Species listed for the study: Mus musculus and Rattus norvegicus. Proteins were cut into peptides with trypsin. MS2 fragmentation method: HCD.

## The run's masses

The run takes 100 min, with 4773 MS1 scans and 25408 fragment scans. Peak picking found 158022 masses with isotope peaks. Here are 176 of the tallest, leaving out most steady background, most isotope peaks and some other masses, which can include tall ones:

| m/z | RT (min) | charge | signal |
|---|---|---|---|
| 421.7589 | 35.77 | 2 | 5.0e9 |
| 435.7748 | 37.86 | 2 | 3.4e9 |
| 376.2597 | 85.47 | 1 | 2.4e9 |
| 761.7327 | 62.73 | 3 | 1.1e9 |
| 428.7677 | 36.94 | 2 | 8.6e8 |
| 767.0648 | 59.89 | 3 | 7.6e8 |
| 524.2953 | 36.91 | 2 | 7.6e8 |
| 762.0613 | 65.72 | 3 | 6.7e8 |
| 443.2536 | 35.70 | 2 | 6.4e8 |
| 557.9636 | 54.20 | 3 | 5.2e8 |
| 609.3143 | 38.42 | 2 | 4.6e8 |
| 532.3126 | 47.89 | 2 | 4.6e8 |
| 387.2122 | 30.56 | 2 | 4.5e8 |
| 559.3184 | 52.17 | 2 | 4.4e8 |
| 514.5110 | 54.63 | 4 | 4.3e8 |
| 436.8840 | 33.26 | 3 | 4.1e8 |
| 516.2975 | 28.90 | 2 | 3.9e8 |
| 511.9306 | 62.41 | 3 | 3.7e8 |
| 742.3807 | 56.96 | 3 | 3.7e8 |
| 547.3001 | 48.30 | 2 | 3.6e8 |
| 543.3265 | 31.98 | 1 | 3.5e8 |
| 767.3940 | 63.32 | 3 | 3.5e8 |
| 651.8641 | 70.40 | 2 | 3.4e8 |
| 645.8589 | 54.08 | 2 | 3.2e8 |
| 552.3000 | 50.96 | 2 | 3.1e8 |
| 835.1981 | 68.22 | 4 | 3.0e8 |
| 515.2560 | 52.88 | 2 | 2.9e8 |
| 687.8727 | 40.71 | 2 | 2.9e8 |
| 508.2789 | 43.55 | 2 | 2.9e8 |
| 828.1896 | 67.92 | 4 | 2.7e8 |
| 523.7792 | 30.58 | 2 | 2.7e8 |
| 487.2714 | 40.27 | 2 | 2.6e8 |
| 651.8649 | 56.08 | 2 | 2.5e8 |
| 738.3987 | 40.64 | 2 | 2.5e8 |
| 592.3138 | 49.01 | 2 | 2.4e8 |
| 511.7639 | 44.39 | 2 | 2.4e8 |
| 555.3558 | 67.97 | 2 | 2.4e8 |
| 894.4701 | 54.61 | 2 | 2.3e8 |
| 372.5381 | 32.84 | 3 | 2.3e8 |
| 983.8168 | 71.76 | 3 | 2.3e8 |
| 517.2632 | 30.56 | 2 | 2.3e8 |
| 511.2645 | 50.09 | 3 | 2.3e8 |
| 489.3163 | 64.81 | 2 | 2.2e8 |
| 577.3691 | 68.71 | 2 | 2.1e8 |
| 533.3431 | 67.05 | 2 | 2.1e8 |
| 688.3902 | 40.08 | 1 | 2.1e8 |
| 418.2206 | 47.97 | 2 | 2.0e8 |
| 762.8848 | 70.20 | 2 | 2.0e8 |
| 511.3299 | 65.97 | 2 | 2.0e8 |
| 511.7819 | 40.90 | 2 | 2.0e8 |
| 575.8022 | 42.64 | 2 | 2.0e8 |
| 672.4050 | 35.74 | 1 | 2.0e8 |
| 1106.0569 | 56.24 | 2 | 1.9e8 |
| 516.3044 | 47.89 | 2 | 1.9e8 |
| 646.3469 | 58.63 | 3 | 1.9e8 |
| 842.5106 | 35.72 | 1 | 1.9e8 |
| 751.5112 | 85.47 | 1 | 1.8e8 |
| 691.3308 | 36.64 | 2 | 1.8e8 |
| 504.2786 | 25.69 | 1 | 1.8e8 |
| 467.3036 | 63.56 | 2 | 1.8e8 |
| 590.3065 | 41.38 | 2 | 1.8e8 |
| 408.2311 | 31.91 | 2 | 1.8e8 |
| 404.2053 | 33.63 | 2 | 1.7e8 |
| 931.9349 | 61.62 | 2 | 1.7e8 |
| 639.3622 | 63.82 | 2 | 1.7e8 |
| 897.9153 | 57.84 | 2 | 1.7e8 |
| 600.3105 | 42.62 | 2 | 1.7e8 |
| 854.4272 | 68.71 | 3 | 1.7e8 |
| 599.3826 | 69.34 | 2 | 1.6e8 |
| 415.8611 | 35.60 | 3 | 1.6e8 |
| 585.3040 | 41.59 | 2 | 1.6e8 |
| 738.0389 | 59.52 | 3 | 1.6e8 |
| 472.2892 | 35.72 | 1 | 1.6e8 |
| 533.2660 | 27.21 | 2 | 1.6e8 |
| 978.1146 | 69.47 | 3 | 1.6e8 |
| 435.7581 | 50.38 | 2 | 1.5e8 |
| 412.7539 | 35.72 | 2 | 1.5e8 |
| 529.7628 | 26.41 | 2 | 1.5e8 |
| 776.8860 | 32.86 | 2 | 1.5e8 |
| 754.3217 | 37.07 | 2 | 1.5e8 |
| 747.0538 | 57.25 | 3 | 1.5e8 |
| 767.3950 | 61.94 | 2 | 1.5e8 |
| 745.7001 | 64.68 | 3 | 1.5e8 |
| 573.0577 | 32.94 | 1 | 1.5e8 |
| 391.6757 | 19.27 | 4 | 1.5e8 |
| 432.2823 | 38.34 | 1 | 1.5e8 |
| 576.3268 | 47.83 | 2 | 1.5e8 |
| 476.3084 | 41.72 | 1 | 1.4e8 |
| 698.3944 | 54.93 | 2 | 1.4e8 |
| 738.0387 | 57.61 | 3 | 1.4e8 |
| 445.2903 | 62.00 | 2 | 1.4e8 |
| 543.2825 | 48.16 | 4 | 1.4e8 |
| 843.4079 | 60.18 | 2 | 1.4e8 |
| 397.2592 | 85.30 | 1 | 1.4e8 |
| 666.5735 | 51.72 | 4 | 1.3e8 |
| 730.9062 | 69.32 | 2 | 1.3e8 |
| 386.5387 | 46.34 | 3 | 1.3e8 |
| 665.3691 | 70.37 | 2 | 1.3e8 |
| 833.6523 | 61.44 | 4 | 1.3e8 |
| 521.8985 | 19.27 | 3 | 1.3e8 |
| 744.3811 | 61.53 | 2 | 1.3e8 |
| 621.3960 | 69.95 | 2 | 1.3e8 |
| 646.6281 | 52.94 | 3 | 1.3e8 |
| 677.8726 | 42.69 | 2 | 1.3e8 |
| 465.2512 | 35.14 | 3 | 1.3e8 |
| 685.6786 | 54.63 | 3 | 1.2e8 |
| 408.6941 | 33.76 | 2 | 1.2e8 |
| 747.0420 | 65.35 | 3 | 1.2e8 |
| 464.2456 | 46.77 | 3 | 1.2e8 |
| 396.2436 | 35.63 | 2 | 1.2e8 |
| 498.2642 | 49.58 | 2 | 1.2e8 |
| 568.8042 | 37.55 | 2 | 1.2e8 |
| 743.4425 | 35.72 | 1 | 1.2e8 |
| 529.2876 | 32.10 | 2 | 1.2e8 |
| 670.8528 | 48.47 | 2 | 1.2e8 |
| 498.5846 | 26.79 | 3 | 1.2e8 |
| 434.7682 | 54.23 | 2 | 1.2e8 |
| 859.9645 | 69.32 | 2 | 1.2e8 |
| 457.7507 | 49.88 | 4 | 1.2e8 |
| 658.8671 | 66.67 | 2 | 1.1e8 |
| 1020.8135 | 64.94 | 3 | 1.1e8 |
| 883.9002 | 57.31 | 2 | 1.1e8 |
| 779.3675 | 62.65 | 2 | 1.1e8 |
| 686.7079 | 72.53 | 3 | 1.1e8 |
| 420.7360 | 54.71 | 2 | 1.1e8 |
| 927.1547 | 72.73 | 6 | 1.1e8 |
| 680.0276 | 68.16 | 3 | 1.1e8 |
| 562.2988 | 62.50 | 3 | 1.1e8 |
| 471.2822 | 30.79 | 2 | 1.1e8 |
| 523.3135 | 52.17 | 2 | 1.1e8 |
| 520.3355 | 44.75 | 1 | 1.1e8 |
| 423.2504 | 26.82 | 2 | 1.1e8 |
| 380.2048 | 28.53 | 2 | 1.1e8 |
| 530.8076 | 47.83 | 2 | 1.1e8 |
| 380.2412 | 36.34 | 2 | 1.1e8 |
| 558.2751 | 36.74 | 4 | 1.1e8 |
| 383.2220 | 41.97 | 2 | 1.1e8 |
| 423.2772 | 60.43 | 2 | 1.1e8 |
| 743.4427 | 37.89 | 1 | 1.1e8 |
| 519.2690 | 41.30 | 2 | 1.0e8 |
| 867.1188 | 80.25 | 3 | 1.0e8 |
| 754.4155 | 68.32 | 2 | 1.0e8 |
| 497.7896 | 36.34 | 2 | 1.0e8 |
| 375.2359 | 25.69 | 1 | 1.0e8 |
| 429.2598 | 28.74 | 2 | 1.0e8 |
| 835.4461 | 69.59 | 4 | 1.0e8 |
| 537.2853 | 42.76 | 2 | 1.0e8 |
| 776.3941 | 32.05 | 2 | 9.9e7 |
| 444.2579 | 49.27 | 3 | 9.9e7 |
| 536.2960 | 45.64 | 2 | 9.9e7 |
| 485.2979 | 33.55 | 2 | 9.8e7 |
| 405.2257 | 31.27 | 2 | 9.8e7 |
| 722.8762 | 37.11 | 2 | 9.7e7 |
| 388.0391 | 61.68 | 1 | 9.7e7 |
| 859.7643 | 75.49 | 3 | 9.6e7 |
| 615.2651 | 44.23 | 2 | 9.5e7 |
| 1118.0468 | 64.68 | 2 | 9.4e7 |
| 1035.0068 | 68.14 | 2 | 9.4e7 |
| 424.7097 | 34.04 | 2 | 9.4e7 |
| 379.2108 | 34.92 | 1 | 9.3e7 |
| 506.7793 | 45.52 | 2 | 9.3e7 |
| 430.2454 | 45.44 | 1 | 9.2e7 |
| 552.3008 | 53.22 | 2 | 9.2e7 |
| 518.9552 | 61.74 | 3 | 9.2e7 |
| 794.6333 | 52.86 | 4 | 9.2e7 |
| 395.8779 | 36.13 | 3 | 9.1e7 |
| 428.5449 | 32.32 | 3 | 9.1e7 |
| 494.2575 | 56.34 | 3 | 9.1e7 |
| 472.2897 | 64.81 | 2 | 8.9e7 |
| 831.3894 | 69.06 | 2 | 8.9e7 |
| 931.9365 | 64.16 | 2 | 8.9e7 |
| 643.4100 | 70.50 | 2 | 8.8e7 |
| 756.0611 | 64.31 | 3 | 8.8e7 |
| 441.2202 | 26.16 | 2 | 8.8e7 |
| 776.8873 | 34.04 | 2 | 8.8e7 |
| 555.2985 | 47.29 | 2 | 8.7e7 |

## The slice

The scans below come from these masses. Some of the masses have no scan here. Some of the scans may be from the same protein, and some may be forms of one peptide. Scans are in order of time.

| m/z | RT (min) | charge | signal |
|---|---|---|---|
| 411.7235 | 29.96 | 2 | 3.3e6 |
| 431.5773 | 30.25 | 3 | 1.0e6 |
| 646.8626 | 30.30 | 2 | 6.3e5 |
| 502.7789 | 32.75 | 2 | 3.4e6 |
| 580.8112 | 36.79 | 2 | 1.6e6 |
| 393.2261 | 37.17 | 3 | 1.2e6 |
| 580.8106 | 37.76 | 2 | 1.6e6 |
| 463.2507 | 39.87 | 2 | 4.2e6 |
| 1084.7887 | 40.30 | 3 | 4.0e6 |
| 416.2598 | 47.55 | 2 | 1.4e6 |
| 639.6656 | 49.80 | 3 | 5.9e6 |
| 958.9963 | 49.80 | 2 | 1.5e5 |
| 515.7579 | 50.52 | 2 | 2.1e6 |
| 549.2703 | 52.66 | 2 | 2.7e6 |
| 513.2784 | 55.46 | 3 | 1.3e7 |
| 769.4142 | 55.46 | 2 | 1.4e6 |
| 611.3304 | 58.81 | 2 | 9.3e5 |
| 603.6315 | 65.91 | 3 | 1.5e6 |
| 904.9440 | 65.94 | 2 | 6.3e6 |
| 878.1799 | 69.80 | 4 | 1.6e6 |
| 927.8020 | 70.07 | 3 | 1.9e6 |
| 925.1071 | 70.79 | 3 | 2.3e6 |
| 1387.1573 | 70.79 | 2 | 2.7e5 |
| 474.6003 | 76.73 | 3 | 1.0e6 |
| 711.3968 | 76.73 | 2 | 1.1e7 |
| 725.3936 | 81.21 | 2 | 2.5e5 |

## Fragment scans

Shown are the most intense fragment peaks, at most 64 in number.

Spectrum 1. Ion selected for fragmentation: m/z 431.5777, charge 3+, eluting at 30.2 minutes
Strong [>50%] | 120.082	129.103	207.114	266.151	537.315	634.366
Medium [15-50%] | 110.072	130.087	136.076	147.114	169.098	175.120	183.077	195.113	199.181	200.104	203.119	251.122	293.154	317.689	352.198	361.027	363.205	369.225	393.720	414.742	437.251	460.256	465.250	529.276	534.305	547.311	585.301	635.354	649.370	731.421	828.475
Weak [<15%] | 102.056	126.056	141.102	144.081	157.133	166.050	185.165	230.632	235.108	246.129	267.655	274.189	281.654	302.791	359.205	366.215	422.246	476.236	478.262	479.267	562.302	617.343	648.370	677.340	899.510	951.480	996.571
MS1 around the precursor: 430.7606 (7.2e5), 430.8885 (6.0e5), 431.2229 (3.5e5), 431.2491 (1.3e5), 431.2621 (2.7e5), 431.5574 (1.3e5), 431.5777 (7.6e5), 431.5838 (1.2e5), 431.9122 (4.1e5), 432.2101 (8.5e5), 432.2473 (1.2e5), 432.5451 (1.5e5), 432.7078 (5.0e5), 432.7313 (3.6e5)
Ion assignments: y1+ +R 175.120, y3+ +PP 369.225, y5+ +PA 537.315, y6+ +P 634.366, y6++ 317.689, y7+ +P 731.421, y7++ 366.215, y8+ +P 828.475, y8++ 414.742, y9+ +A 899.510, y10+ +P 996.571, y11++ +P 547.311, b2+ +AQ 200.104, b5+ +PPA 465.250, b6+ +P 562.302, y3-NH3+ 352.198, y6-NH3+ 617.343, b2-NH3+ 183.077, a5+ 437.251, a6+ 534.305, int PPA 266.151, int PPAP 363.205, int PPAPP 460.256
Candidate peptides: {"AQPPAPPPPAPPR": "secure"}
From: Family with sequence similarity 171, member A2 (Fam171a2, D3ZT47, Rattus norvegicus)

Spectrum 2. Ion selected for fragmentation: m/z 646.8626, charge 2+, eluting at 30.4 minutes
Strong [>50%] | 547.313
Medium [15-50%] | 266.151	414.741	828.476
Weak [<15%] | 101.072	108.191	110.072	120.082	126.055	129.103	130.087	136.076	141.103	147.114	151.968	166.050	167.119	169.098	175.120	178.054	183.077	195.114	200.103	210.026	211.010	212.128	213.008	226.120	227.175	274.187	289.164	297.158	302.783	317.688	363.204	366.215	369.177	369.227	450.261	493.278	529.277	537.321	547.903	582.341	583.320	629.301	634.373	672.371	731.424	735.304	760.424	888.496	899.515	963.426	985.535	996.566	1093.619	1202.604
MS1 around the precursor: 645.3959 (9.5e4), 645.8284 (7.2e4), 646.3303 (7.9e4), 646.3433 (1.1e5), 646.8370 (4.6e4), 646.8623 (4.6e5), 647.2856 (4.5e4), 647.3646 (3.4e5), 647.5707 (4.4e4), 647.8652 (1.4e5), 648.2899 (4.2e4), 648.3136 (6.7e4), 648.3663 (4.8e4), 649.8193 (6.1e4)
Same neutral mass as scan 1, at another charge and at about the same time. Shared peaks include scan 1's y6++, y7+, y7++, y8+, y8++, y9+, y10+ and y11++.
Ion assignments: y1+ +R 175.120, y3+ +PP 369.227, y5+ +PA 537.321, y6+ +P 634.373, y6++ 317.688, y7+ +P 731.424, y7++ 366.215, y8+ +P 828.476, y8++ 414.741, y9+ +A 899.515, y9++ 450.261, y10+ +P 996.566, y11+ +P 1093.619, y11++ 547.313, b2+ +AQ 200.103, b3+ +P 297.158, b2-NH3+ 183.077, int PA-CO 141.103, int PP-CO 167.119, int PA 169.098, int PP 195.114, int QP 226.120, int PPA 266.151, int PPAP 363.204, immonium Q 101.072
Candidate peptides: {"AQPPAPPPPAPPR": "secure"}
From: Family with sequence similarity 171, member A2 (Fam171a2, D3ZT47, Rattus norvegicus)

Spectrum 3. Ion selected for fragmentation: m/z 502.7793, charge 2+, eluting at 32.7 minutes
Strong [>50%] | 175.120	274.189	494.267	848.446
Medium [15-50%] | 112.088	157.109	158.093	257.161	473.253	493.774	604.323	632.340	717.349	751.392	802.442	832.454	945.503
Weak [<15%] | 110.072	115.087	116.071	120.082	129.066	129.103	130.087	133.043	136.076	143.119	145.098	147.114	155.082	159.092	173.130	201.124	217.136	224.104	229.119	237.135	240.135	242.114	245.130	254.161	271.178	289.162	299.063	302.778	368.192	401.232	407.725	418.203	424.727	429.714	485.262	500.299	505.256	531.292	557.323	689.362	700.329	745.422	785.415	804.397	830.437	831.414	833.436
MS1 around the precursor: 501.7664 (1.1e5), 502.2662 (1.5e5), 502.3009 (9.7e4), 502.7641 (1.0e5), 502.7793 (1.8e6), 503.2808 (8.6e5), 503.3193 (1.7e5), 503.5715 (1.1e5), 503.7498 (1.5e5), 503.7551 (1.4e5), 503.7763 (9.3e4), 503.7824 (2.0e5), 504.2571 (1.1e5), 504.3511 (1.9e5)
Ion assignments: y1+ +R 175.120, y4+ +GC[Carbamidomethyl]L 505.256, y5+ +V 604.323, y6+ +F 751.392, y7+ +P 848.446, y7++ 424.727, b2+ +RP 254.161, b3+ +F 401.232, b4+ +V 500.299, b5+ +G 557.323, b6+ +C[Carbamidomethyl] 717.349, b7+ +L 830.437, y1-H2O+ 157.109, y1-NH3+ 158.093, y2-NH3+ 271.178, y7-NH3+ 831.414, b2-NH3+ 237.135, b6-NH3+ 700.329, a7+ 802.442, parent-H2O++ 493.774, parent-NH3++ 494.267, int PF-CO 217.136, int PF 245.130, immonium R-NH3 112.088, immonium F 120.082, immonium C(cam) 133.043
Candidate peptides: {"RPFVGC[Carbamidomethyl]LR": "secure"}
From: Contactin-associated protein 1 (Cntnap1, P97846, Rattus norvegicus)

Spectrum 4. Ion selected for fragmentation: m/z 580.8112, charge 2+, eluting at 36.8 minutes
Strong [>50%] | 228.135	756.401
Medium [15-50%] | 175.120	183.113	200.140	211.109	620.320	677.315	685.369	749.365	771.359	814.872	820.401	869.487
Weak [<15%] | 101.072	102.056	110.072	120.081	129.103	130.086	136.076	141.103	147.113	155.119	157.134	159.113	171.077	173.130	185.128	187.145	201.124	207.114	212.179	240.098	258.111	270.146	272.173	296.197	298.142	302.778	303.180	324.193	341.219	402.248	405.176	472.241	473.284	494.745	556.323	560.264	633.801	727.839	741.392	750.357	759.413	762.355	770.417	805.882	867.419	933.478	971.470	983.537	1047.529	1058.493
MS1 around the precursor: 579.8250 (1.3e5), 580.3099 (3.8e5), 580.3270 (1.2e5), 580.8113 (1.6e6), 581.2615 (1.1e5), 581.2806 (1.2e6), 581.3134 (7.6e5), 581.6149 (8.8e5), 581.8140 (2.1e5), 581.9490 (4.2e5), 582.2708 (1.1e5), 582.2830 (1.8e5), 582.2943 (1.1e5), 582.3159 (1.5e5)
Ion assignments: y1+ +R 175.120, y2+ +Q 303.180, y3+ +V 402.248, y4+ +A 473.284, y5+ +M[Oxidation] 620.320, y6+ +E 749.365, y7+ +A 820.401, y8+ +I 933.478, y9+ +N 1047.529, b2+ +IN 228.135, b3+ +I 341.219, y5-CH4SO+ 556.323, y6-CH4SO+ 685.369, y7-CH4SO+ 756.401, y8-CH4SO+ 869.487, y9-CH4SO+ 983.537, b2-NH3+ 211.109, b3-NH3+ 324.193, a2+ 200.140, int IA-CO 157.134, int IA 185.128, immonium Q 101.072, immonium E 102.056
Candidate peptides: {"INIAEM[Oxidation]AVQR": "secure"}
From: Contactin-associated protein 1 (Cntnap1, P97846, Rattus norvegicus)

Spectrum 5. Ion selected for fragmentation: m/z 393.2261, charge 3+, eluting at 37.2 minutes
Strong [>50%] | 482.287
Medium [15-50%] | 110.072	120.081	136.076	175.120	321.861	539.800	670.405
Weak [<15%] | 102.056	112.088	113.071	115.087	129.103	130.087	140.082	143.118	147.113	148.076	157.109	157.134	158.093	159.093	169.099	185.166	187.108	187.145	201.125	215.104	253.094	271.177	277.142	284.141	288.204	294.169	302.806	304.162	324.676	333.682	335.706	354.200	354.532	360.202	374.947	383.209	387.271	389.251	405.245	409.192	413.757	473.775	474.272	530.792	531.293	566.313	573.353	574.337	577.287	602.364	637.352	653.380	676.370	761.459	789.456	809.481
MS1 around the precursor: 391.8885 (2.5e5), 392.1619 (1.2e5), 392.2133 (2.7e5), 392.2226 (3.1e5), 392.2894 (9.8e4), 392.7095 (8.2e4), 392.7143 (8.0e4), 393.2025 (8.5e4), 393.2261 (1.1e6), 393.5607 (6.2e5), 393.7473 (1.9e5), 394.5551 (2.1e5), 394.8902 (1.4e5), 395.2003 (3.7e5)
Ion assignments: y1+ +R 175.120, y2+ +L 288.204, y3+ +V 387.271, y4+ +W 573.353, y5+ +P 670.405, y5++ 335.706, y6++ +R 413.757, y7++ +H 482.287, y7+++ 321.861, y8++ +D 539.800, y8+++ 360.202, b2+ +VD 215.104, y1-H2O+ 157.109, y1-NH3+ 158.093, y2-NH3+ 271.177, y5-NH3+ 653.380, y6-NH3+ 809.481, y6-NH3++ 405.245, y7-NH3++ 473.775, y8-H2O++ 530.792, y8-NH3++ 531.293, a2+ 187.108, int DH 253.094, int PW 284.141, int HR 294.169, int PWV 383.209, immonium H 110.072, immonium R-NH3 112.088, immonium W 159.093, y7-NH3++ isotope 474.272
Candidate peptides: {"VDHRPWVLR": "secure"}
From: Contactin-associated protein 1 (Cntnap1, P97846, Rattus norvegicus)

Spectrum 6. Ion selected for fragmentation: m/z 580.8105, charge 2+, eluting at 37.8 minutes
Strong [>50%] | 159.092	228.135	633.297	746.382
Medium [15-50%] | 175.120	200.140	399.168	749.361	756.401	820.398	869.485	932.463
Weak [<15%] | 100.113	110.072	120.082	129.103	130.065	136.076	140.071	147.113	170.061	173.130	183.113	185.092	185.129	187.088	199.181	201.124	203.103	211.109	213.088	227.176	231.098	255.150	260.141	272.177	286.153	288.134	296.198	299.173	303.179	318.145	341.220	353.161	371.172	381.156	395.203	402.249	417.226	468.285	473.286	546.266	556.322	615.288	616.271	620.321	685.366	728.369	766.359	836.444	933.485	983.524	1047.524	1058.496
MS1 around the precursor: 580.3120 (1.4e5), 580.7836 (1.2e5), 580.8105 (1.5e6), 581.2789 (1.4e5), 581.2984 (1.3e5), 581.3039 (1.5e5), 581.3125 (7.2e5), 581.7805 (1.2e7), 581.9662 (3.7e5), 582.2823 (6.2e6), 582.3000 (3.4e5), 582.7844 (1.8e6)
The same precursor as scan 4. Shared peaks include that scan's y2+, y3+, y4+, y5+, y6+, y7+, y8+ and y9+.
Ion assignments: y1+ +R 175.120, y2+ +Q 303.179, y3+ +V 402.249, y4+ +A 473.286, y5+ +M[Oxidation] 620.321, y6+ +E 749.361, y7+ +A 820.398, y8+ +I 933.485, y9+ +N 1047.524, b2+ +IN 228.135, b3+ +I 341.220, y2-NH3+ 286.153, y5-CH4SO+ 556.322, y6-CH4SO+ 685.366, y7-CH4SO+ 756.401, y8-CH4SO+ 869.485, y9-CH4SO+ 983.524, b2-NH3+ 211.109, a2+ 200.140, int NIA 299.173
Candidate peptides: {"INIAEM[Oxidation]AVQR": "secure"}
From: Contactin-associated protein 1 (Cntnap1, P97846, Rattus norvegicus)

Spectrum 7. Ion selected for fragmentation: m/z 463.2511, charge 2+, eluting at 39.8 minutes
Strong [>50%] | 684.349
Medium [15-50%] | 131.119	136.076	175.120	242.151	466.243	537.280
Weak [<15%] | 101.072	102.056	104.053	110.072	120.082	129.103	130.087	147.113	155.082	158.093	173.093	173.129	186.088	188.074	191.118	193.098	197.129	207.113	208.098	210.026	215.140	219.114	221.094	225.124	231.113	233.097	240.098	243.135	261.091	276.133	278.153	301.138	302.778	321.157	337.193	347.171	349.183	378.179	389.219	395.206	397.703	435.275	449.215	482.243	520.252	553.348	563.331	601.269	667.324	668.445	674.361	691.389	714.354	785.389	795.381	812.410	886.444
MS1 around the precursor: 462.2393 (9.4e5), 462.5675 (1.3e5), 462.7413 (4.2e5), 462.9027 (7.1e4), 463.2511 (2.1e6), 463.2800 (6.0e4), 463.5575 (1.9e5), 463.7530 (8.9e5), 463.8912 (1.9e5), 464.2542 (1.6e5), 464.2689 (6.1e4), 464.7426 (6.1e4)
Ion assignments: y1+ +R 175.120, y3+ +GY 395.206, y4+ +A 466.243, y5+ +A 537.280, y6+ +F 684.349, y7+ +Q 812.410, b2+ +LQ 242.151, b3+ +F 389.219, y1-NH3+ 158.093, y2-NH3+ 321.157, y3-NH3+ 378.179, y4-NH3+ 449.215, y5-NH3+ 520.252, y6-NH3+ 667.324, y7-NH3+ 795.381, b2-NH3+ 225.124, int FA-CO 191.118, int GY-CO 193.098, int FA 219.114, int GY 221.094, int QF 276.133, int QFA 347.171, immonium Q 101.072, immonium F 120.082, immonium Y 136.076
Candidate peptides: {"LQFAAGYR": "secure"}
From: Contactin-associated protein 1 (Cntnap1, P97846, Rattus norvegicus)
Probably co-isolated: MELETALHDSSR, charge 3, m/z 463.56; its peaks: b2+ 261.091, y3+ 349.183, y5+ 601.269, y6+ 714.354, y7+ 785.389, y8+ 886.444

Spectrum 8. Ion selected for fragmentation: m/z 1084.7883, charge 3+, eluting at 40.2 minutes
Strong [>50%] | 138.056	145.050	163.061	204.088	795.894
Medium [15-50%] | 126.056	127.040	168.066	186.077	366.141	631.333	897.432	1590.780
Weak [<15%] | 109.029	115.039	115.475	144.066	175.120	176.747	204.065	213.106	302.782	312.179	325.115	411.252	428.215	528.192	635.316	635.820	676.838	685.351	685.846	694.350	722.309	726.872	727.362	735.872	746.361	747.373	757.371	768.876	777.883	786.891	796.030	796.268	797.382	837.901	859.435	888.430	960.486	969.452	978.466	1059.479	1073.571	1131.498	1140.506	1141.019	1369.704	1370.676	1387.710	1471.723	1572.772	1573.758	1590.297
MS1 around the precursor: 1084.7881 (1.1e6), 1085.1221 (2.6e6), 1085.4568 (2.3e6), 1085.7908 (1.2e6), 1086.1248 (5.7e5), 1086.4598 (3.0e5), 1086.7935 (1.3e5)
Ion assignments: y1+ +R 175.120, y2+ +H 312.179, y3+ +V 411.252, y5+ +GY 631.333, y6+ +D 746.361, y7+ +L 859.435, y8+ +T 960.486, y9+ +L 1073.571, b4+ 428.215, b7+ +TLD 757.371, b8-NH3+ 797.382, b10-NH3+ 1059.479, oxonium HexNAc fragment 138.056, oxonium HexNAc fragment 144.066, oxonium HexNAc-2H2O 168.066, oxonium HexNAc-H2O 186.077, oxonium HexNAc 204.088, oxonium HexHexNAc 366.141, oxonium Hex2HexNAc 528.192, Y0++ 694.350, Y1++ 795.894, Y2++ 897.432, Y3++ 978.466, Y5++ 1140.506, Y0+ 1387.710, Y1+ 1590.780
Candidate peptides: {"EAN[Glycan:HexNAc2Hex9]LTLDGYVHR": "probable"}
From: Contactin-associated protein 1 (Cntnap1, P97846, Rattus norvegicus)

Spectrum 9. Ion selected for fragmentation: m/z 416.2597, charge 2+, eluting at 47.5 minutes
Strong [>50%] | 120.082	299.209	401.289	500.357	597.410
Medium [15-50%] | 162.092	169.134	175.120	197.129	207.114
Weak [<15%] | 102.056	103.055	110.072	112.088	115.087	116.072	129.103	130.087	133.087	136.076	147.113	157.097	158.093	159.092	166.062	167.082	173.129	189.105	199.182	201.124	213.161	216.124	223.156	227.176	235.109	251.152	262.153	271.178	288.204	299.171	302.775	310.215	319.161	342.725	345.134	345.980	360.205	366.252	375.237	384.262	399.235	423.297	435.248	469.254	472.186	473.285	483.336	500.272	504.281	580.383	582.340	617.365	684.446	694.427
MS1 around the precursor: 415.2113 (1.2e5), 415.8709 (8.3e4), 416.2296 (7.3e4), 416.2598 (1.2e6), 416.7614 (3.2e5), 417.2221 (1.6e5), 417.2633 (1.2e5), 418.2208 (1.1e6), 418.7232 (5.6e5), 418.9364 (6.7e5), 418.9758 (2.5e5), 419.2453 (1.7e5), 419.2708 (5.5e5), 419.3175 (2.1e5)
Ion assignments: y1+ +R 175.120, y2+ +I 288.204, y3+ +L 401.289, y4+ +V 500.357, y5+ +P 597.410, y5++ 299.209, y6+ +S 684.446, y6++ 342.725, b2+ +FS 235.109, y1-NH3+ 158.093, y2-NH3+ 271.178, y3-NH3+ 384.262, y4-NH3+ 483.336, y5-NH3+ 580.383, a2+ 207.114, int PV-CO 169.134, int PV 197.129, int LI-CO 199.182, int VL 213.161, int LI 227.176, int PVL 310.215, int PVLI 423.297, immonium R-NH3 112.088, immonium F 120.082
Candidate peptides: {"FSPVLIR": "secure"}
From: Vacuolar protein sorting-associated protein 18 homolog (Vps18, F7F0E9, Rattus norvegicus)

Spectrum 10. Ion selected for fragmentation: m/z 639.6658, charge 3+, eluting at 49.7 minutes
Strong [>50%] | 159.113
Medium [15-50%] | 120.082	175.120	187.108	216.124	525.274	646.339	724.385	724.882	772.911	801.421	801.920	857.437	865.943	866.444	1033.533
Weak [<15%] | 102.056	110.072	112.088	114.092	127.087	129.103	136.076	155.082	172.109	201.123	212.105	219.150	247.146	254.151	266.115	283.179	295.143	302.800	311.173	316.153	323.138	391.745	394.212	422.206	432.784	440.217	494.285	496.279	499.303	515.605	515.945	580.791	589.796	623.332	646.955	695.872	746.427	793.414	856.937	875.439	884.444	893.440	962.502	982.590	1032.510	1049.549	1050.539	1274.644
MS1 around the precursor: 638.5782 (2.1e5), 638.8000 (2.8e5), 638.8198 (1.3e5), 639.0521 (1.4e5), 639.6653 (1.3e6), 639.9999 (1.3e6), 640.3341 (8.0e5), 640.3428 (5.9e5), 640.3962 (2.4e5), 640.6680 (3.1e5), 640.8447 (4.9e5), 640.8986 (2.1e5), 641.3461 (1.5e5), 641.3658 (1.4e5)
Ion assignments: y1+ +R 175.120, y3+ +YR 494.285, y4+ +E 623.332, y8+ 1049.549, y8++ 525.274, y9++ +E 589.796, y10++ +L 646.339, y11++ +V 695.872, y12++ +G 724.385, y13++ +P 772.911, y14++ +G 801.421, y15++ +E 865.943, b2+ +SV 187.108, b3+ +E 316.153, y8-NH3+ 1032.510, y9-H2O++ 580.791, y10-NH3+ 1274.644, y15-H2O++ 856.937, y15-NH3++ 857.437, a2+ 159.113, int GP-CO 127.087, int GP 155.082, int SL 201.123, int GPG 212.105, int PGV 254.151, int GPGV 311.173, int PGVLE 496.279, immonium E 102.056, immonium R-NH3 112.088, immonium Y 136.076, y12++ isotope 724.882, y14++ isotope 801.920, y15++ isotope 866.444
Candidate peptides: {"SVEGPGVLEPSLEEYRR": "secure"}
From: Family with sequence similarity 171, member A2 (Fam171a2, D3ZT47, Rattus norvegicus)

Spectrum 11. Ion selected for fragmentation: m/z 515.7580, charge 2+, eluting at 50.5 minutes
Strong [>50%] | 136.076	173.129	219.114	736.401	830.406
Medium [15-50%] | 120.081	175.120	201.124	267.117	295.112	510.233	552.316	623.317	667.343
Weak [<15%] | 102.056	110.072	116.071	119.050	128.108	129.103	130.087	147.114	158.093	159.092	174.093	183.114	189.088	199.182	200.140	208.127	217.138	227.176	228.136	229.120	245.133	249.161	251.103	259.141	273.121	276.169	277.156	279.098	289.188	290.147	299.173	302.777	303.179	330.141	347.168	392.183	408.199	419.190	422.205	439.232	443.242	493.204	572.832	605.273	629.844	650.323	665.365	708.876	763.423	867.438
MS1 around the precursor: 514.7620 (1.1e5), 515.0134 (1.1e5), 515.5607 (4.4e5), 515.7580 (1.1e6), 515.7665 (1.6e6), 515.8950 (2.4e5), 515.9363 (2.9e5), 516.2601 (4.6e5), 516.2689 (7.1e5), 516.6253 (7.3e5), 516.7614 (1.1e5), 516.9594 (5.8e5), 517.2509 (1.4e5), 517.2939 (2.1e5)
Ion assignments: y1+ +R 175.120, y2+ +D 290.147, y3+ +G 347.168, y4+ +Y 510.233, y5+ +L 623.317, y6+ +L 736.401, y7+ +M 867.438, b2+ +YM 295.112, b3+ +L 408.199, y1-NH3+ 158.093, y2-NH3+ 273.121, y3-NH3+ 330.141, y4-NH3+ 493.204, a2+ 267.117, immonium Y 136.076
Candidate peptides: {"YMLLYGDR": "secure"}
From: Contactin-associated protein 1 (Cntnap1, P97846, Rattus norvegicus)
Probably co-isolated: SLYDLYTR, charge 2, m/z 515.77; its peaks: b2+ 201.124, y2+ 276.169, y3+ 439.232, y4+ 552.316, y5+ 667.343, y6+ 830.406

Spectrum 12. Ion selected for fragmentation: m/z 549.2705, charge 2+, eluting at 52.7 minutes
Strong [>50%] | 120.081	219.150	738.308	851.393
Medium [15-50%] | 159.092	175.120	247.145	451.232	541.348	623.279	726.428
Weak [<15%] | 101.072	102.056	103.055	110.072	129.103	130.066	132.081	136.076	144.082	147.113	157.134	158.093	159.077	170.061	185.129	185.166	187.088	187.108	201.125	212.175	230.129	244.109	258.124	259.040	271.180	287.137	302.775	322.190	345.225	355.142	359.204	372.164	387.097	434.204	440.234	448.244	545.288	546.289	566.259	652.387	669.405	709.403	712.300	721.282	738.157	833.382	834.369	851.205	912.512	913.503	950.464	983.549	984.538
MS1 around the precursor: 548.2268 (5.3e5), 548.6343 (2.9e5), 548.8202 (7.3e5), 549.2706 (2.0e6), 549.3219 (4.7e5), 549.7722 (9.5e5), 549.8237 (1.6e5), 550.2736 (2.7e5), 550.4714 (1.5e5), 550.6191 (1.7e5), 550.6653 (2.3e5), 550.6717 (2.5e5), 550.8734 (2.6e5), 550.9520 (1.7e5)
Ion assignments: y1+ +R 175.120, y3+ +FE 451.232, y4+ +D 566.259, y5+ +G 623.279, y6+ +N[Deamidated] 738.308, y7+ +L 851.393, y8+ +V 950.464, b2+ +FV 247.145, y1-NH3+ 158.093, y2-NH3+ 287.137, y3-NH3+ 434.204, y6-NH3+ 721.282, y7-H2O+ 833.382, y7-NH3+ 834.369, a2+ 219.150, immonium E 102.056, immonium F 120.081
Candidate peptides: {"FVLN[Deamidated]GDFER": "secure"}
From: Contactin-associated protein 1 (Cntnap1, P97846, Rattus norvegicus)

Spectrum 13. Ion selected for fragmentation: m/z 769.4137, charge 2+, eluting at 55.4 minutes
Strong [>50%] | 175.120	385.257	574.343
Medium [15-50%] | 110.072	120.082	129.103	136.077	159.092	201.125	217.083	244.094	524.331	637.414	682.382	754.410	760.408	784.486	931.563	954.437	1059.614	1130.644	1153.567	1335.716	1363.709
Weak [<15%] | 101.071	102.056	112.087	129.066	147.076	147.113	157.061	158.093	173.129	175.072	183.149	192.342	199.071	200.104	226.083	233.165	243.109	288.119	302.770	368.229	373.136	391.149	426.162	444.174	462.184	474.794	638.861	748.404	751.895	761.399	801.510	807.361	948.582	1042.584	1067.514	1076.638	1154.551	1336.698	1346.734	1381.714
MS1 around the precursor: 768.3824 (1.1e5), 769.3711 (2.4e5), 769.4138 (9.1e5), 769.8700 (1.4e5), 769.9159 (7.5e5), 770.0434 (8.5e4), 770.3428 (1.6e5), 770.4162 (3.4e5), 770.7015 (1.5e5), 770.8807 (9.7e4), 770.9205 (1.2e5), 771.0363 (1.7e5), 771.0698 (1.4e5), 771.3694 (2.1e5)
Ion assignments: y1+ +R 175.120, y3+ +PL 385.257, y6+ +FLR 801.510, y7+ +F 948.582, y7++ 474.794, y8+ +Q 1076.638, y9++ +A 574.343, y10++ +E 638.861, y11++ +S 682.382, b2+ +SS 175.072, b4+ +SE 391.149, b5+ +A 462.184, b10+ 1153.567, b12+ +PL 1363.709, y1-NH3+ 158.093, y3-NH3+ 368.229, y4-NH3+ 524.331, y5-NH3+ 637.414, y6-NH3+ 784.486, y7-NH3+ 931.563, y8-NH3+ 1059.614, y9-NH3+ 1130.644, y11-NH3+ 1346.734, b2-H2O+ 157.061, b3-H2O+ 244.094, b4-H2O+ 373.136, b5-H2O+ 444.174, a2+ 147.076, a12+ 1335.716, parent-H2O++ 760.408, int SE-H2O 199.071, int AQ 200.104, int SE 217.083, int SEA 288.119, immonium Q 101.071, immonium E 102.056, immonium R-NH3 112.087, immonium F 120.082
Candidate peptides: {"SSSEAQFFLRPLR": "secure"}
From: Contactin-associated protein 1 (Cntnap1, P97846, Rattus norvegicus)

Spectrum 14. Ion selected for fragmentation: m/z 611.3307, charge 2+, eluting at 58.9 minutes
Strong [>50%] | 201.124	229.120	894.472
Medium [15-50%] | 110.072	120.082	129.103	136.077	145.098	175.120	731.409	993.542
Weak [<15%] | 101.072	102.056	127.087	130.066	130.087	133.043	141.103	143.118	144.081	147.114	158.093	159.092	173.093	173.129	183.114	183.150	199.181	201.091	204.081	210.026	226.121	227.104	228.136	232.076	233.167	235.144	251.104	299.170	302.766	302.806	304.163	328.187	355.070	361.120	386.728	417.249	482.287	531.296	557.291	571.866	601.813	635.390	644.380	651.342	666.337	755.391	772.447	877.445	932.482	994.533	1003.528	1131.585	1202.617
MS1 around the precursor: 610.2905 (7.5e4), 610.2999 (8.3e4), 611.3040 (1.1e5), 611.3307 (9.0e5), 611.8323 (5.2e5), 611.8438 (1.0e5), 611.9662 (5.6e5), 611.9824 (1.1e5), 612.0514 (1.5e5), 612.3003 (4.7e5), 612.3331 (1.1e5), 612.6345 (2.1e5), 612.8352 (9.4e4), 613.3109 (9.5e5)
Ion assignments: y1+ +R 175.120, y2+ +E 304.163, y3+ +L 417.249, y4+ +N 531.296, y5+ +L 644.380, y6+ +S 731.409, y7+ +Y 894.472, y8+ +V 993.542, b2+ +DL 229.120, b3+ +V 328.187, y1-NH3+ 158.093, y7-NH3+ 877.445, a2+ 201.124, int LN 228.136, int YS 251.104, immonium E 102.056, immonium Y 136.077
Candidate peptides: {"DLVYSLNLER": "secure"}
From: Semaphorin-3E (Sema3e, P70275, Mus musculus)

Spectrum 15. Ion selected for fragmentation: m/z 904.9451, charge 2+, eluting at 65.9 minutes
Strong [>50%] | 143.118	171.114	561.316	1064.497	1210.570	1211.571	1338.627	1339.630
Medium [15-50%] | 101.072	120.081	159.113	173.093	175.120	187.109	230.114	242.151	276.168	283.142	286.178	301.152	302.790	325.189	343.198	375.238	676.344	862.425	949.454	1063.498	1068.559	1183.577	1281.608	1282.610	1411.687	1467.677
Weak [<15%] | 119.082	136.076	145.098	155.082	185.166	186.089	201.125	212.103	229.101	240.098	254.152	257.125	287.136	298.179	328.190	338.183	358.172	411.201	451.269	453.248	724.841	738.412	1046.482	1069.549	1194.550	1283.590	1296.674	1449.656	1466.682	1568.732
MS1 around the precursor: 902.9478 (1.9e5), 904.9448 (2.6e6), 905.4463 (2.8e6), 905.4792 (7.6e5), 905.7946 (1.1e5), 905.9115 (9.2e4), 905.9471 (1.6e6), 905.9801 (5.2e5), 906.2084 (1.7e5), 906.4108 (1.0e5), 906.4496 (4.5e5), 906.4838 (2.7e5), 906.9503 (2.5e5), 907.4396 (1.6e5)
Ion assignments: y1+ +R 175.120, y2+ +T 276.168, y3+ +V 375.238, y4+ +W 561.316, y5+ +D 676.344, y6+ +W 862.425, y7+ +S 949.454, y8+ +N 1063.498, y9+ +F 1210.570, y10+ +A 1281.608, y11+ +G 1338.627, y12+ +Q 1466.682, b2+ +AV 171.114, b3+ +A 242.151, b4+ +T 343.198, y8-NH3+ 1046.482, y12-NH3+ 1449.656, y12-H2O++ 724.841, b4-H2O+ 325.189, b5-H2O+ 453.248, a2+ 143.118, int AT-CO 145.098, int AT-H2O 155.082, int AT 173.093, int QG 186.089, int VT 201.125, int TQ-H2O 212.103, int TQ 230.114, int QGA 257.125, int ATQ-H2O 283.142, int TQG 287.136, int ATQ 301.152, int ATQG 358.172, immonium Q 101.072, immonium F 120.081, y8+ isotope 1064.497, y9+ isotope 1211.571, y10+ isotope 1282.610, y11+ isotope 1339.630, y12+ isotope 1467.677
Candidate peptides: {"AVATQGAFNSWDWVTR": "secure"}
From: Contactin-associated protein 1 (Cntnap1, P97846, Rattus norvegicus)

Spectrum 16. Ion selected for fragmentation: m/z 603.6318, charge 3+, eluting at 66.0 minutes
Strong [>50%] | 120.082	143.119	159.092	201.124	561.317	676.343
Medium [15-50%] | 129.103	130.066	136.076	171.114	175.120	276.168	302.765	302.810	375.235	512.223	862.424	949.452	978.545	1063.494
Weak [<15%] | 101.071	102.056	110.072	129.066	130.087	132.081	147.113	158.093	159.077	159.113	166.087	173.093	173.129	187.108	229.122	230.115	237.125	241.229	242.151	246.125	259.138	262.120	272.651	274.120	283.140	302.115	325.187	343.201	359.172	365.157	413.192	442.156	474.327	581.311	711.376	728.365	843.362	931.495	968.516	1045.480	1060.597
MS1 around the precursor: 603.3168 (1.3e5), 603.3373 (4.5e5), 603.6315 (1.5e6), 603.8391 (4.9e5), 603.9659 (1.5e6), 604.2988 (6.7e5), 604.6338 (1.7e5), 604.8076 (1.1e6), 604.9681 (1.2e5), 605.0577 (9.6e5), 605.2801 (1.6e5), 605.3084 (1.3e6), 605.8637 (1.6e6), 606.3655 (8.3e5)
The same neutral mass as scan 15, in a different charge state and at about the same time. Shared peaks include that scan's y1+, y2+, y3+, y4+, y5+, y6+, y7+ and y8+.
Ion assignments: y1+ +R 175.120, y2+ +T 276.168, y3+ +V 375.235, y4+ +W 561.317, y5+ +D 676.343, y6+ +W 862.424, y7+ +S 949.452, y8+ +N 1063.494, b2+ +AV 171.114, b3+ +A 242.151, b4+ +T 343.201, y1-NH3+ 158.093, y2-NH3+ 259.138, y4-NH3++ 272.651, y8-H2O+ 1045.480, b4-H2O+ 325.187, b7-H2O+ 581.311, a2+ 143.119, int GA 129.066, int AT 173.093, int VT-CO 173.129, int VT 201.124, int TQ 230.115, int SW-CO 246.125, int FN 262.120, int SW 274.120, int WD 302.115, immonium Q 101.071, immonium F 120.082, immonium W 159.092
Candidate peptides: {"AVATQGAFNSWDWVTR": "secure"}
From: Contactin-associated protein 1 (Cntnap1, P97846, Rattus norvegicus)

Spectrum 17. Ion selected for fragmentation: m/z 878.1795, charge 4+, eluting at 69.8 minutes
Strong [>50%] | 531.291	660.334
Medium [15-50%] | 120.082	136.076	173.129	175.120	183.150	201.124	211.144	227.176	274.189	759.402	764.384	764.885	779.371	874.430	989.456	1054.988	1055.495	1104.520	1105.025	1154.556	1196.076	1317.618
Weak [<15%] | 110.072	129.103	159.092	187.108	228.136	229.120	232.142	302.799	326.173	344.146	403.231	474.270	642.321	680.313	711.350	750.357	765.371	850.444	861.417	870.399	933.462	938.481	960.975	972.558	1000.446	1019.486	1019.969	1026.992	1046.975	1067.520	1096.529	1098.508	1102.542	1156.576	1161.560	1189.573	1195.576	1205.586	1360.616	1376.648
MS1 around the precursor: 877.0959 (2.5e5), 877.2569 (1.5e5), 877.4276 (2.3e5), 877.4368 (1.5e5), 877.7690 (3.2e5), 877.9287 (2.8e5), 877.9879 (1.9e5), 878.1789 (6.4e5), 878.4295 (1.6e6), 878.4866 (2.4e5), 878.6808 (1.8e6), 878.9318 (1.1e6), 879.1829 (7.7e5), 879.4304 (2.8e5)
Ion assignments: y1+ +R 175.120, y2+ +V 274.189, y3+ +E 403.231, y4+ +A 474.270, y5+ +G 531.291, y6+ +E 660.334, y7+ +V 759.402, y8+ +D 874.430, y9+ +D 989.456, y10+ +I 1102.542, y11+ +S 1189.573, b2+ +LN 228.136, b7+ 870.399, b9+ +EV 1098.508, b11++ +NF 680.313, b13++ +VA 765.371, b18++ 1054.988, b19++ +V 1104.520, y6-H2O+ 642.321, y20-NH3++ 1067.520, b21-H2O++ 1195.576, b21-NH3++ 1196.076, int IS-CO 173.129, int IS 201.124, int EV 229.120, int IDD 344.146, immonium H 110.072, immonium F 120.082, immonium W 159.092, b18++ isotope 1055.495, b19++ isotope 1105.025
Candidate peptides: {"LNDGFWHEVNFVAQENHAVISIDDVEGAEVR": "secure"}
From: Contactin-associated protein 1 (Cntnap1, P97846, Rattus norvegicus)

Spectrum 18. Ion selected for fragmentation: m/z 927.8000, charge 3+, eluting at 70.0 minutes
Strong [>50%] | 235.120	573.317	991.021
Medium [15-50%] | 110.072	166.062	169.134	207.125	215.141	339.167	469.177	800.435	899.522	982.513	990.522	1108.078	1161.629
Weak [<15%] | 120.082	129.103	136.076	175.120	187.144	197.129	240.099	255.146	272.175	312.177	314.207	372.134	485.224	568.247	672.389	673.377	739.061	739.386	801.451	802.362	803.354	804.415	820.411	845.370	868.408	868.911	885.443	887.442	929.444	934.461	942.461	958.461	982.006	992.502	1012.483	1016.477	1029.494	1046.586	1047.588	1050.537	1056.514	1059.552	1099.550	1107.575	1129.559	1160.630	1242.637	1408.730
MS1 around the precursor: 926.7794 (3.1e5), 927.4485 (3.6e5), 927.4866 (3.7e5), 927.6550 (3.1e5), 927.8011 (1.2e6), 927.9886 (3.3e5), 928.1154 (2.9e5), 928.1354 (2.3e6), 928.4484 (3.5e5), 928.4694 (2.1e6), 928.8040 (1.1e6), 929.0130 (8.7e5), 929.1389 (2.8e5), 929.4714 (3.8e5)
Ion assignments: y1+ +R 175.120, y2+ +P 272.175, y5+ +PGF 573.317, y6+ +V 672.389, y7+ +Q 800.435, y8+ +V 899.522, y9+ +F 1046.586, y10+ +N 1160.630, y16++ 885.443, y18++ +PI 990.522, y20++ +PH 1107.575, b4+ 469.177, b5+ +V 568.247, b7+ +PH 802.362, b16++ 868.408, y2-NH3+ 255.146, y18-NH3++ 982.006, y19-NH3++ 1050.537, immonium H 110.072, immonium F 120.082, b16++ isotope 868.911, y18-NH3++ isotope 982.513, y9+ isotope 1047.588
Candidate peptides: {"C[Pyro-carbamidomethyl]LDPVPHPINFGGPHNFVQVPGFPR": "favoured"}
From: Contactin-associated protein 1 (Cntnap1, P97846, Rattus norvegicus), if the peptide is right

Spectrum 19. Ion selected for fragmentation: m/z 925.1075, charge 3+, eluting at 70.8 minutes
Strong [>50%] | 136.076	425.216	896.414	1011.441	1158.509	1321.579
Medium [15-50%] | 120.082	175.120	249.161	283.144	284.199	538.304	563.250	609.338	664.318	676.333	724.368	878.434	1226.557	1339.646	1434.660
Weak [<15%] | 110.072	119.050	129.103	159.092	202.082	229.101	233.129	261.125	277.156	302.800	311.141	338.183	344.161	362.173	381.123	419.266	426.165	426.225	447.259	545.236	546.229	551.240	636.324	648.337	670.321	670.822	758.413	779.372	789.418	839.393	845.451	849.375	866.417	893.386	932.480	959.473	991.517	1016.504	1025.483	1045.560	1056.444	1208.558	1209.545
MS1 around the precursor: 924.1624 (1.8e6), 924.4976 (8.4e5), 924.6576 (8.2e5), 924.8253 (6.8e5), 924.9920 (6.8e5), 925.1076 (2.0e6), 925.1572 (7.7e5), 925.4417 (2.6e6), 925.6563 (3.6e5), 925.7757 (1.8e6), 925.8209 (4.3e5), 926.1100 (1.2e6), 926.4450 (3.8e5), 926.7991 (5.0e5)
Ion assignments: y1+ +R 175.120, y2+ +Y 338.183, y3+ +S 425.216, y4+ +I 538.304, y5+ +A 609.338, y6+ +D 724.368, y7+ +D 839.393, y8+ +G 896.414, y9+ +D 1011.441, y10+ +F 1158.509, y11+ +Y 1321.579, y12+ +L 1434.660, b3+ +LGI 284.199, b4+ +Y 447.259, b6+ +GC[Carbamidomethyl] 664.318, b9+ +PYT 1025.483, b11+ +SN 1226.557, b12+ +I 1339.646, b11-H2O+ 1208.558, a4+ 419.266, a6+ 636.324, int SN 202.082, int PY-CO 233.129, int IY-CO 249.161, int PY 261.125, int IY 277.156, int YF-CO 283.144, int YF 311.141, int PYT-H2O 344.161, int PYT 362.173, int YGC[Carbamidomethyl] 381.123, int YFD 426.165, int PYTSN 563.250, int PYTSNI 676.333, immonium F 120.082, immonium Y 136.076
Candidate peptides: {"LGIYGC[Carbamidomethyl]PYTSNILYFDGDDAISYR": "secure"}
From: Contactin-associated protein 1 (Cntnap1, P97846, Rattus norvegicus)

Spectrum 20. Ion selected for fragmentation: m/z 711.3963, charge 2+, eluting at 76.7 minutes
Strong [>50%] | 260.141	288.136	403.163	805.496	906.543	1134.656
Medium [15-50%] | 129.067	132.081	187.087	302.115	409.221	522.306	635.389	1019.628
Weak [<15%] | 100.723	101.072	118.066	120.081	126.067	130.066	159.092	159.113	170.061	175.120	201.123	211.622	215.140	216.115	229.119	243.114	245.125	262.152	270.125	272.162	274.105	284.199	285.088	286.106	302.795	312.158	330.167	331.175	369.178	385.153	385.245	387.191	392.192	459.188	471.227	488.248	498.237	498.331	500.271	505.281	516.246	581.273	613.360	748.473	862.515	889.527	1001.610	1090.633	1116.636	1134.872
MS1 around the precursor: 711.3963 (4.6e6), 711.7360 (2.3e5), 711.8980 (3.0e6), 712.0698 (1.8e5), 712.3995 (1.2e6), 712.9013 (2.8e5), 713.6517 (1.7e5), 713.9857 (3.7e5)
Ion assignments: y1+ +R 175.120, y2+ +S 262.152, y3+ +F 409.221, y4+ +L 522.306, y5+ +L 635.389, y6+ +L 748.473, y7+ +G 805.496, y8+ +T 906.543, y9+ +L 1019.628, y10+ +D 1134.656, b2+ +TW 288.136, b3+ +D 403.163, b4+ +L 516.246, y2-NH3+ 245.125, y3-NH3+ 392.192, y4-NH3+ 505.281, y9-H2O+ 1001.610, y10-H2O+ 1116.636, b2-H2O+ 270.125, b3-H2O+ 385.153, b4-H2O+ 498.237, a2+ 260.141, a4+ 488.248, int DL-CO 201.123, int LT 215.140, int DL 229.119, int LTG 272.162, int GLL 284.199, int WD 302.115, int DLT-H2O 312.158, int DLT 330.167, int LTGL 385.245, int DLTG 387.191, immonium F 120.081, immonium W 159.092
Candidate peptides: {"TWDLTGLLLFSR": "secure"}
From: Contactin-associated protein 1 (Cntnap1, P97846, Rattus norvegicus)

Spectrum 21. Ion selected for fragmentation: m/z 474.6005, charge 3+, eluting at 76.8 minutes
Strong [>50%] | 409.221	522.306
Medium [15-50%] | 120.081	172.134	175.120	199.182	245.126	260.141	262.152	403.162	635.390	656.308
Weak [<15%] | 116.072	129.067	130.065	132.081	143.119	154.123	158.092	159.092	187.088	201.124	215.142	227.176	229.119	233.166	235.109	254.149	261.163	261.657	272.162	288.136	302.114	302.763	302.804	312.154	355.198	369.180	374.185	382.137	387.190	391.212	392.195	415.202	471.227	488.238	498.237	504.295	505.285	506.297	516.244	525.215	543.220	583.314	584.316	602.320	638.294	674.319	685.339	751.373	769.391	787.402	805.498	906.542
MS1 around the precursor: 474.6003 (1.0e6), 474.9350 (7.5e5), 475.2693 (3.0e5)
The same neutral mass as scan 20, in a different charge state and at about the same time. Shared peaks include that scan's b4+, y1+, y2+, y3+, y4+, y5+, y7+ and y8+.
Ion assignments: y1+ +R 175.120, y2+ +S 262.152, y3+ +F 409.221, y4+ +L 522.306, y4++ 261.657, y5+ +L 635.390, y7+ +GL 805.498, y8+ +T 906.542, b2+ +TW 288.136, b3+ +D 403.162, b4+ +L 516.244, b6+ +TG 674.319, b7+ +L 787.402, y1-NH3+ 158.092, y2-NH3+ 245.126, y3-H2O+ 391.212, y3-NH3+ 392.195, y4-H2O+ 504.295, y4-NH3+ 505.285, b4-H2O+ 498.237, b6-H2O+ 656.308, b7-H2O+ 769.391, a2+ 260.141, int LL-CO 199.182, int DL-CO 201.124, int LT 215.142, int LL 227.176, int DL 229.119, int LF-CO 233.166, int FS 235.109, int LTG-H2O 254.149, int LF 261.163, int LTG 272.162, int WD 302.114, int DLTG 387.190, int WDL 415.202, immonium F 120.081, immonium W 159.092
Candidate peptides: {"TWDLTGLLLFSR": "secure"}
From: Contactin-associated protein 1 (Cntnap1, P97846, Rattus norvegicus)

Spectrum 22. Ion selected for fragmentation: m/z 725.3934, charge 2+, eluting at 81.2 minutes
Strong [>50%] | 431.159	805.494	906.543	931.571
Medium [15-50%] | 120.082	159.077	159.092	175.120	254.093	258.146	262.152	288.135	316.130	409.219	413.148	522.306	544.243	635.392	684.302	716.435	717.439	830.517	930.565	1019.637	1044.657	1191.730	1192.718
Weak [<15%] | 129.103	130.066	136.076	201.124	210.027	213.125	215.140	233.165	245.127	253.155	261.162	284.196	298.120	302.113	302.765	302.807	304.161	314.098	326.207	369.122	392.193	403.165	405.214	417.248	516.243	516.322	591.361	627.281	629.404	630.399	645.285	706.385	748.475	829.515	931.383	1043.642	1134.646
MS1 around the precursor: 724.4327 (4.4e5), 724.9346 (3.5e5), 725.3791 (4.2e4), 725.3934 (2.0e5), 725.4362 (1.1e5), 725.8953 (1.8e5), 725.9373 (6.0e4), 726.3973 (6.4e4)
Compared with scan 21, this peptide measures about 27.99 Da heavier. The peaks in common include that scan's y1+, y2+, y3+, y4+, y5+, y7+ and y8+. Moved by the same mass: scan 21's b2+ to 316.130, b3+ to 431.159, b4+ to 544.243.
Ion assignments: y1+ +R 175.120, y2+ +S 262.152, y3+ +F 409.219, y4+ +L 522.306, y5+ +L 635.392, y6+ +L 748.475, y7+ +G 805.494, y8+ +T 906.543, y9+ +L 1019.637, y10+ +D 1134.646, b2+ +[Formyl]-TW 316.130, b3+ +D 431.159, b4+ +L 544.243, b5+ +T 645.285, y2-NH3+ 245.127, y3-NH3+ 392.193, b2-H2O+ 298.120, b3-H2O+ 413.148, b5-H2O+ 627.281, b6-H2O+ 684.302, a2+ 288.135, a3+ 403.165, int TG 159.077, int LT 215.140, int LF-CO 233.165, int LF 261.162, int GLL 284.196, int WD 302.113, immonium F 120.082, immonium W 159.092
Candidate peptides: {"[Formyl]-TWDLTGLLLFSR": "probable"}
From: Contactin-associated protein 1 (Cntnap1, P97846, Rattus norvegicus)

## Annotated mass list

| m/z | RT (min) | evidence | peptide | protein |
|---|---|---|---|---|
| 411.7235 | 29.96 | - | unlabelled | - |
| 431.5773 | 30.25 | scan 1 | AQPPAPPPPAPPR | Fam171a2 |
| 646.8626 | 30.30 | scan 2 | AQPPAPPPPAPPR | Fam171a2 |
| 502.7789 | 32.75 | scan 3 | RPFVGC[Carbamidomethyl]LR | Cntnap1 |
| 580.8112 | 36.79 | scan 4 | INIAEM[Oxidation]AVQR | Cntnap1 |
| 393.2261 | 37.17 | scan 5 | VDHRPWVLR | Cntnap1 |
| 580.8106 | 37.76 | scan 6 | INIAEM[Oxidation]AVQR | Cntnap1 |
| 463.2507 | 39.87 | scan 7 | LQFAAGYR | Cntnap1 |
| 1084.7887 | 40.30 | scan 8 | EAN[Glycan:HexNAc2Hex9]LTLDGYVHR | Cntnap1 |
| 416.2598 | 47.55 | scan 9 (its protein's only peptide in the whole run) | FSPVLIR | Vps18 (rests on one peptide) |
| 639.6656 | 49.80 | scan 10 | SVEGPGVLEPSLEEYRR | Fam171a2 |
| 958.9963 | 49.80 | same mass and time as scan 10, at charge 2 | SVEGPGVLEPSLEEYRR | Fam171a2 |
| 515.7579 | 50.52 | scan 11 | YMLLYGDR | Cntnap1 |
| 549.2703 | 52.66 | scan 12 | FVLN[Deamidated]GDFER | Cntnap1 |
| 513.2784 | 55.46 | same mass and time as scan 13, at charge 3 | SSSEAQFFLRPLR | Cntnap1 |
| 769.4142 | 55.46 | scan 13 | SSSEAQFFLRPLR | Cntnap1 |
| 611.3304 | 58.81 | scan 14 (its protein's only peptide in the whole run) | DLVYSLNLER | Sema3e (rests on one peptide) |
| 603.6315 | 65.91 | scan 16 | AVATQGAFNSWDWVTR | Cntnap1 |
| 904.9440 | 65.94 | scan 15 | AVATQGAFNSWDWVTR | Cntnap1 |
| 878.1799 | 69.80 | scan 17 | LNDGFWHEVNFVAQENHAVISIDDVEGAEVR | Cntnap1 |
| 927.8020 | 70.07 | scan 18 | C[Pyro-carbamidomethyl]LDPVPHPINFGGPHNFVQVPGFPR (uncertain) | Cntnap1, if the peptide is right |
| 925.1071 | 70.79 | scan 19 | LGIYGC[Carbamidomethyl]PYTSNILYFDGDDAISYR | Cntnap1 |
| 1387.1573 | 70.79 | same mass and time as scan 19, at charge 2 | LGIYGC[Carbamidomethyl]PYTSNILYFDGDDAISYR | Cntnap1 |
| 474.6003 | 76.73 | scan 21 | TWDLTGLLLFSR | Cntnap1 |
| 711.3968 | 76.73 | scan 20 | TWDLTGLLLFSR | Cntnap1 |
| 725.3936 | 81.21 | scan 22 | [Formyl]-TWDLTGLLLFSR | Cntnap1 |

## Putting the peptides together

- Scans 1, 2 and 10: 2 peptides of Family with sequence similarity 171, member A2 (Fam171a2, D3ZT47, Rattus norvegicus). These scans cover residues 445-461 and 707-719 of its 822 residues.
- Scans 3, 4, 5, 6, 7, 8, 11, 12, 13, 15, 16, 17, 19, 20, 21 and 22: 12 peptides of Contactin-associated protein 1 (Cntnap1, P97846, Rattus norvegicus). These scans cover residues 85-108, 164-187, 275-295, 333-342, 392-403, 432-470, 766-778, 892-900 and 926-933 of its 1381 residues. Scan 18 may belong here too.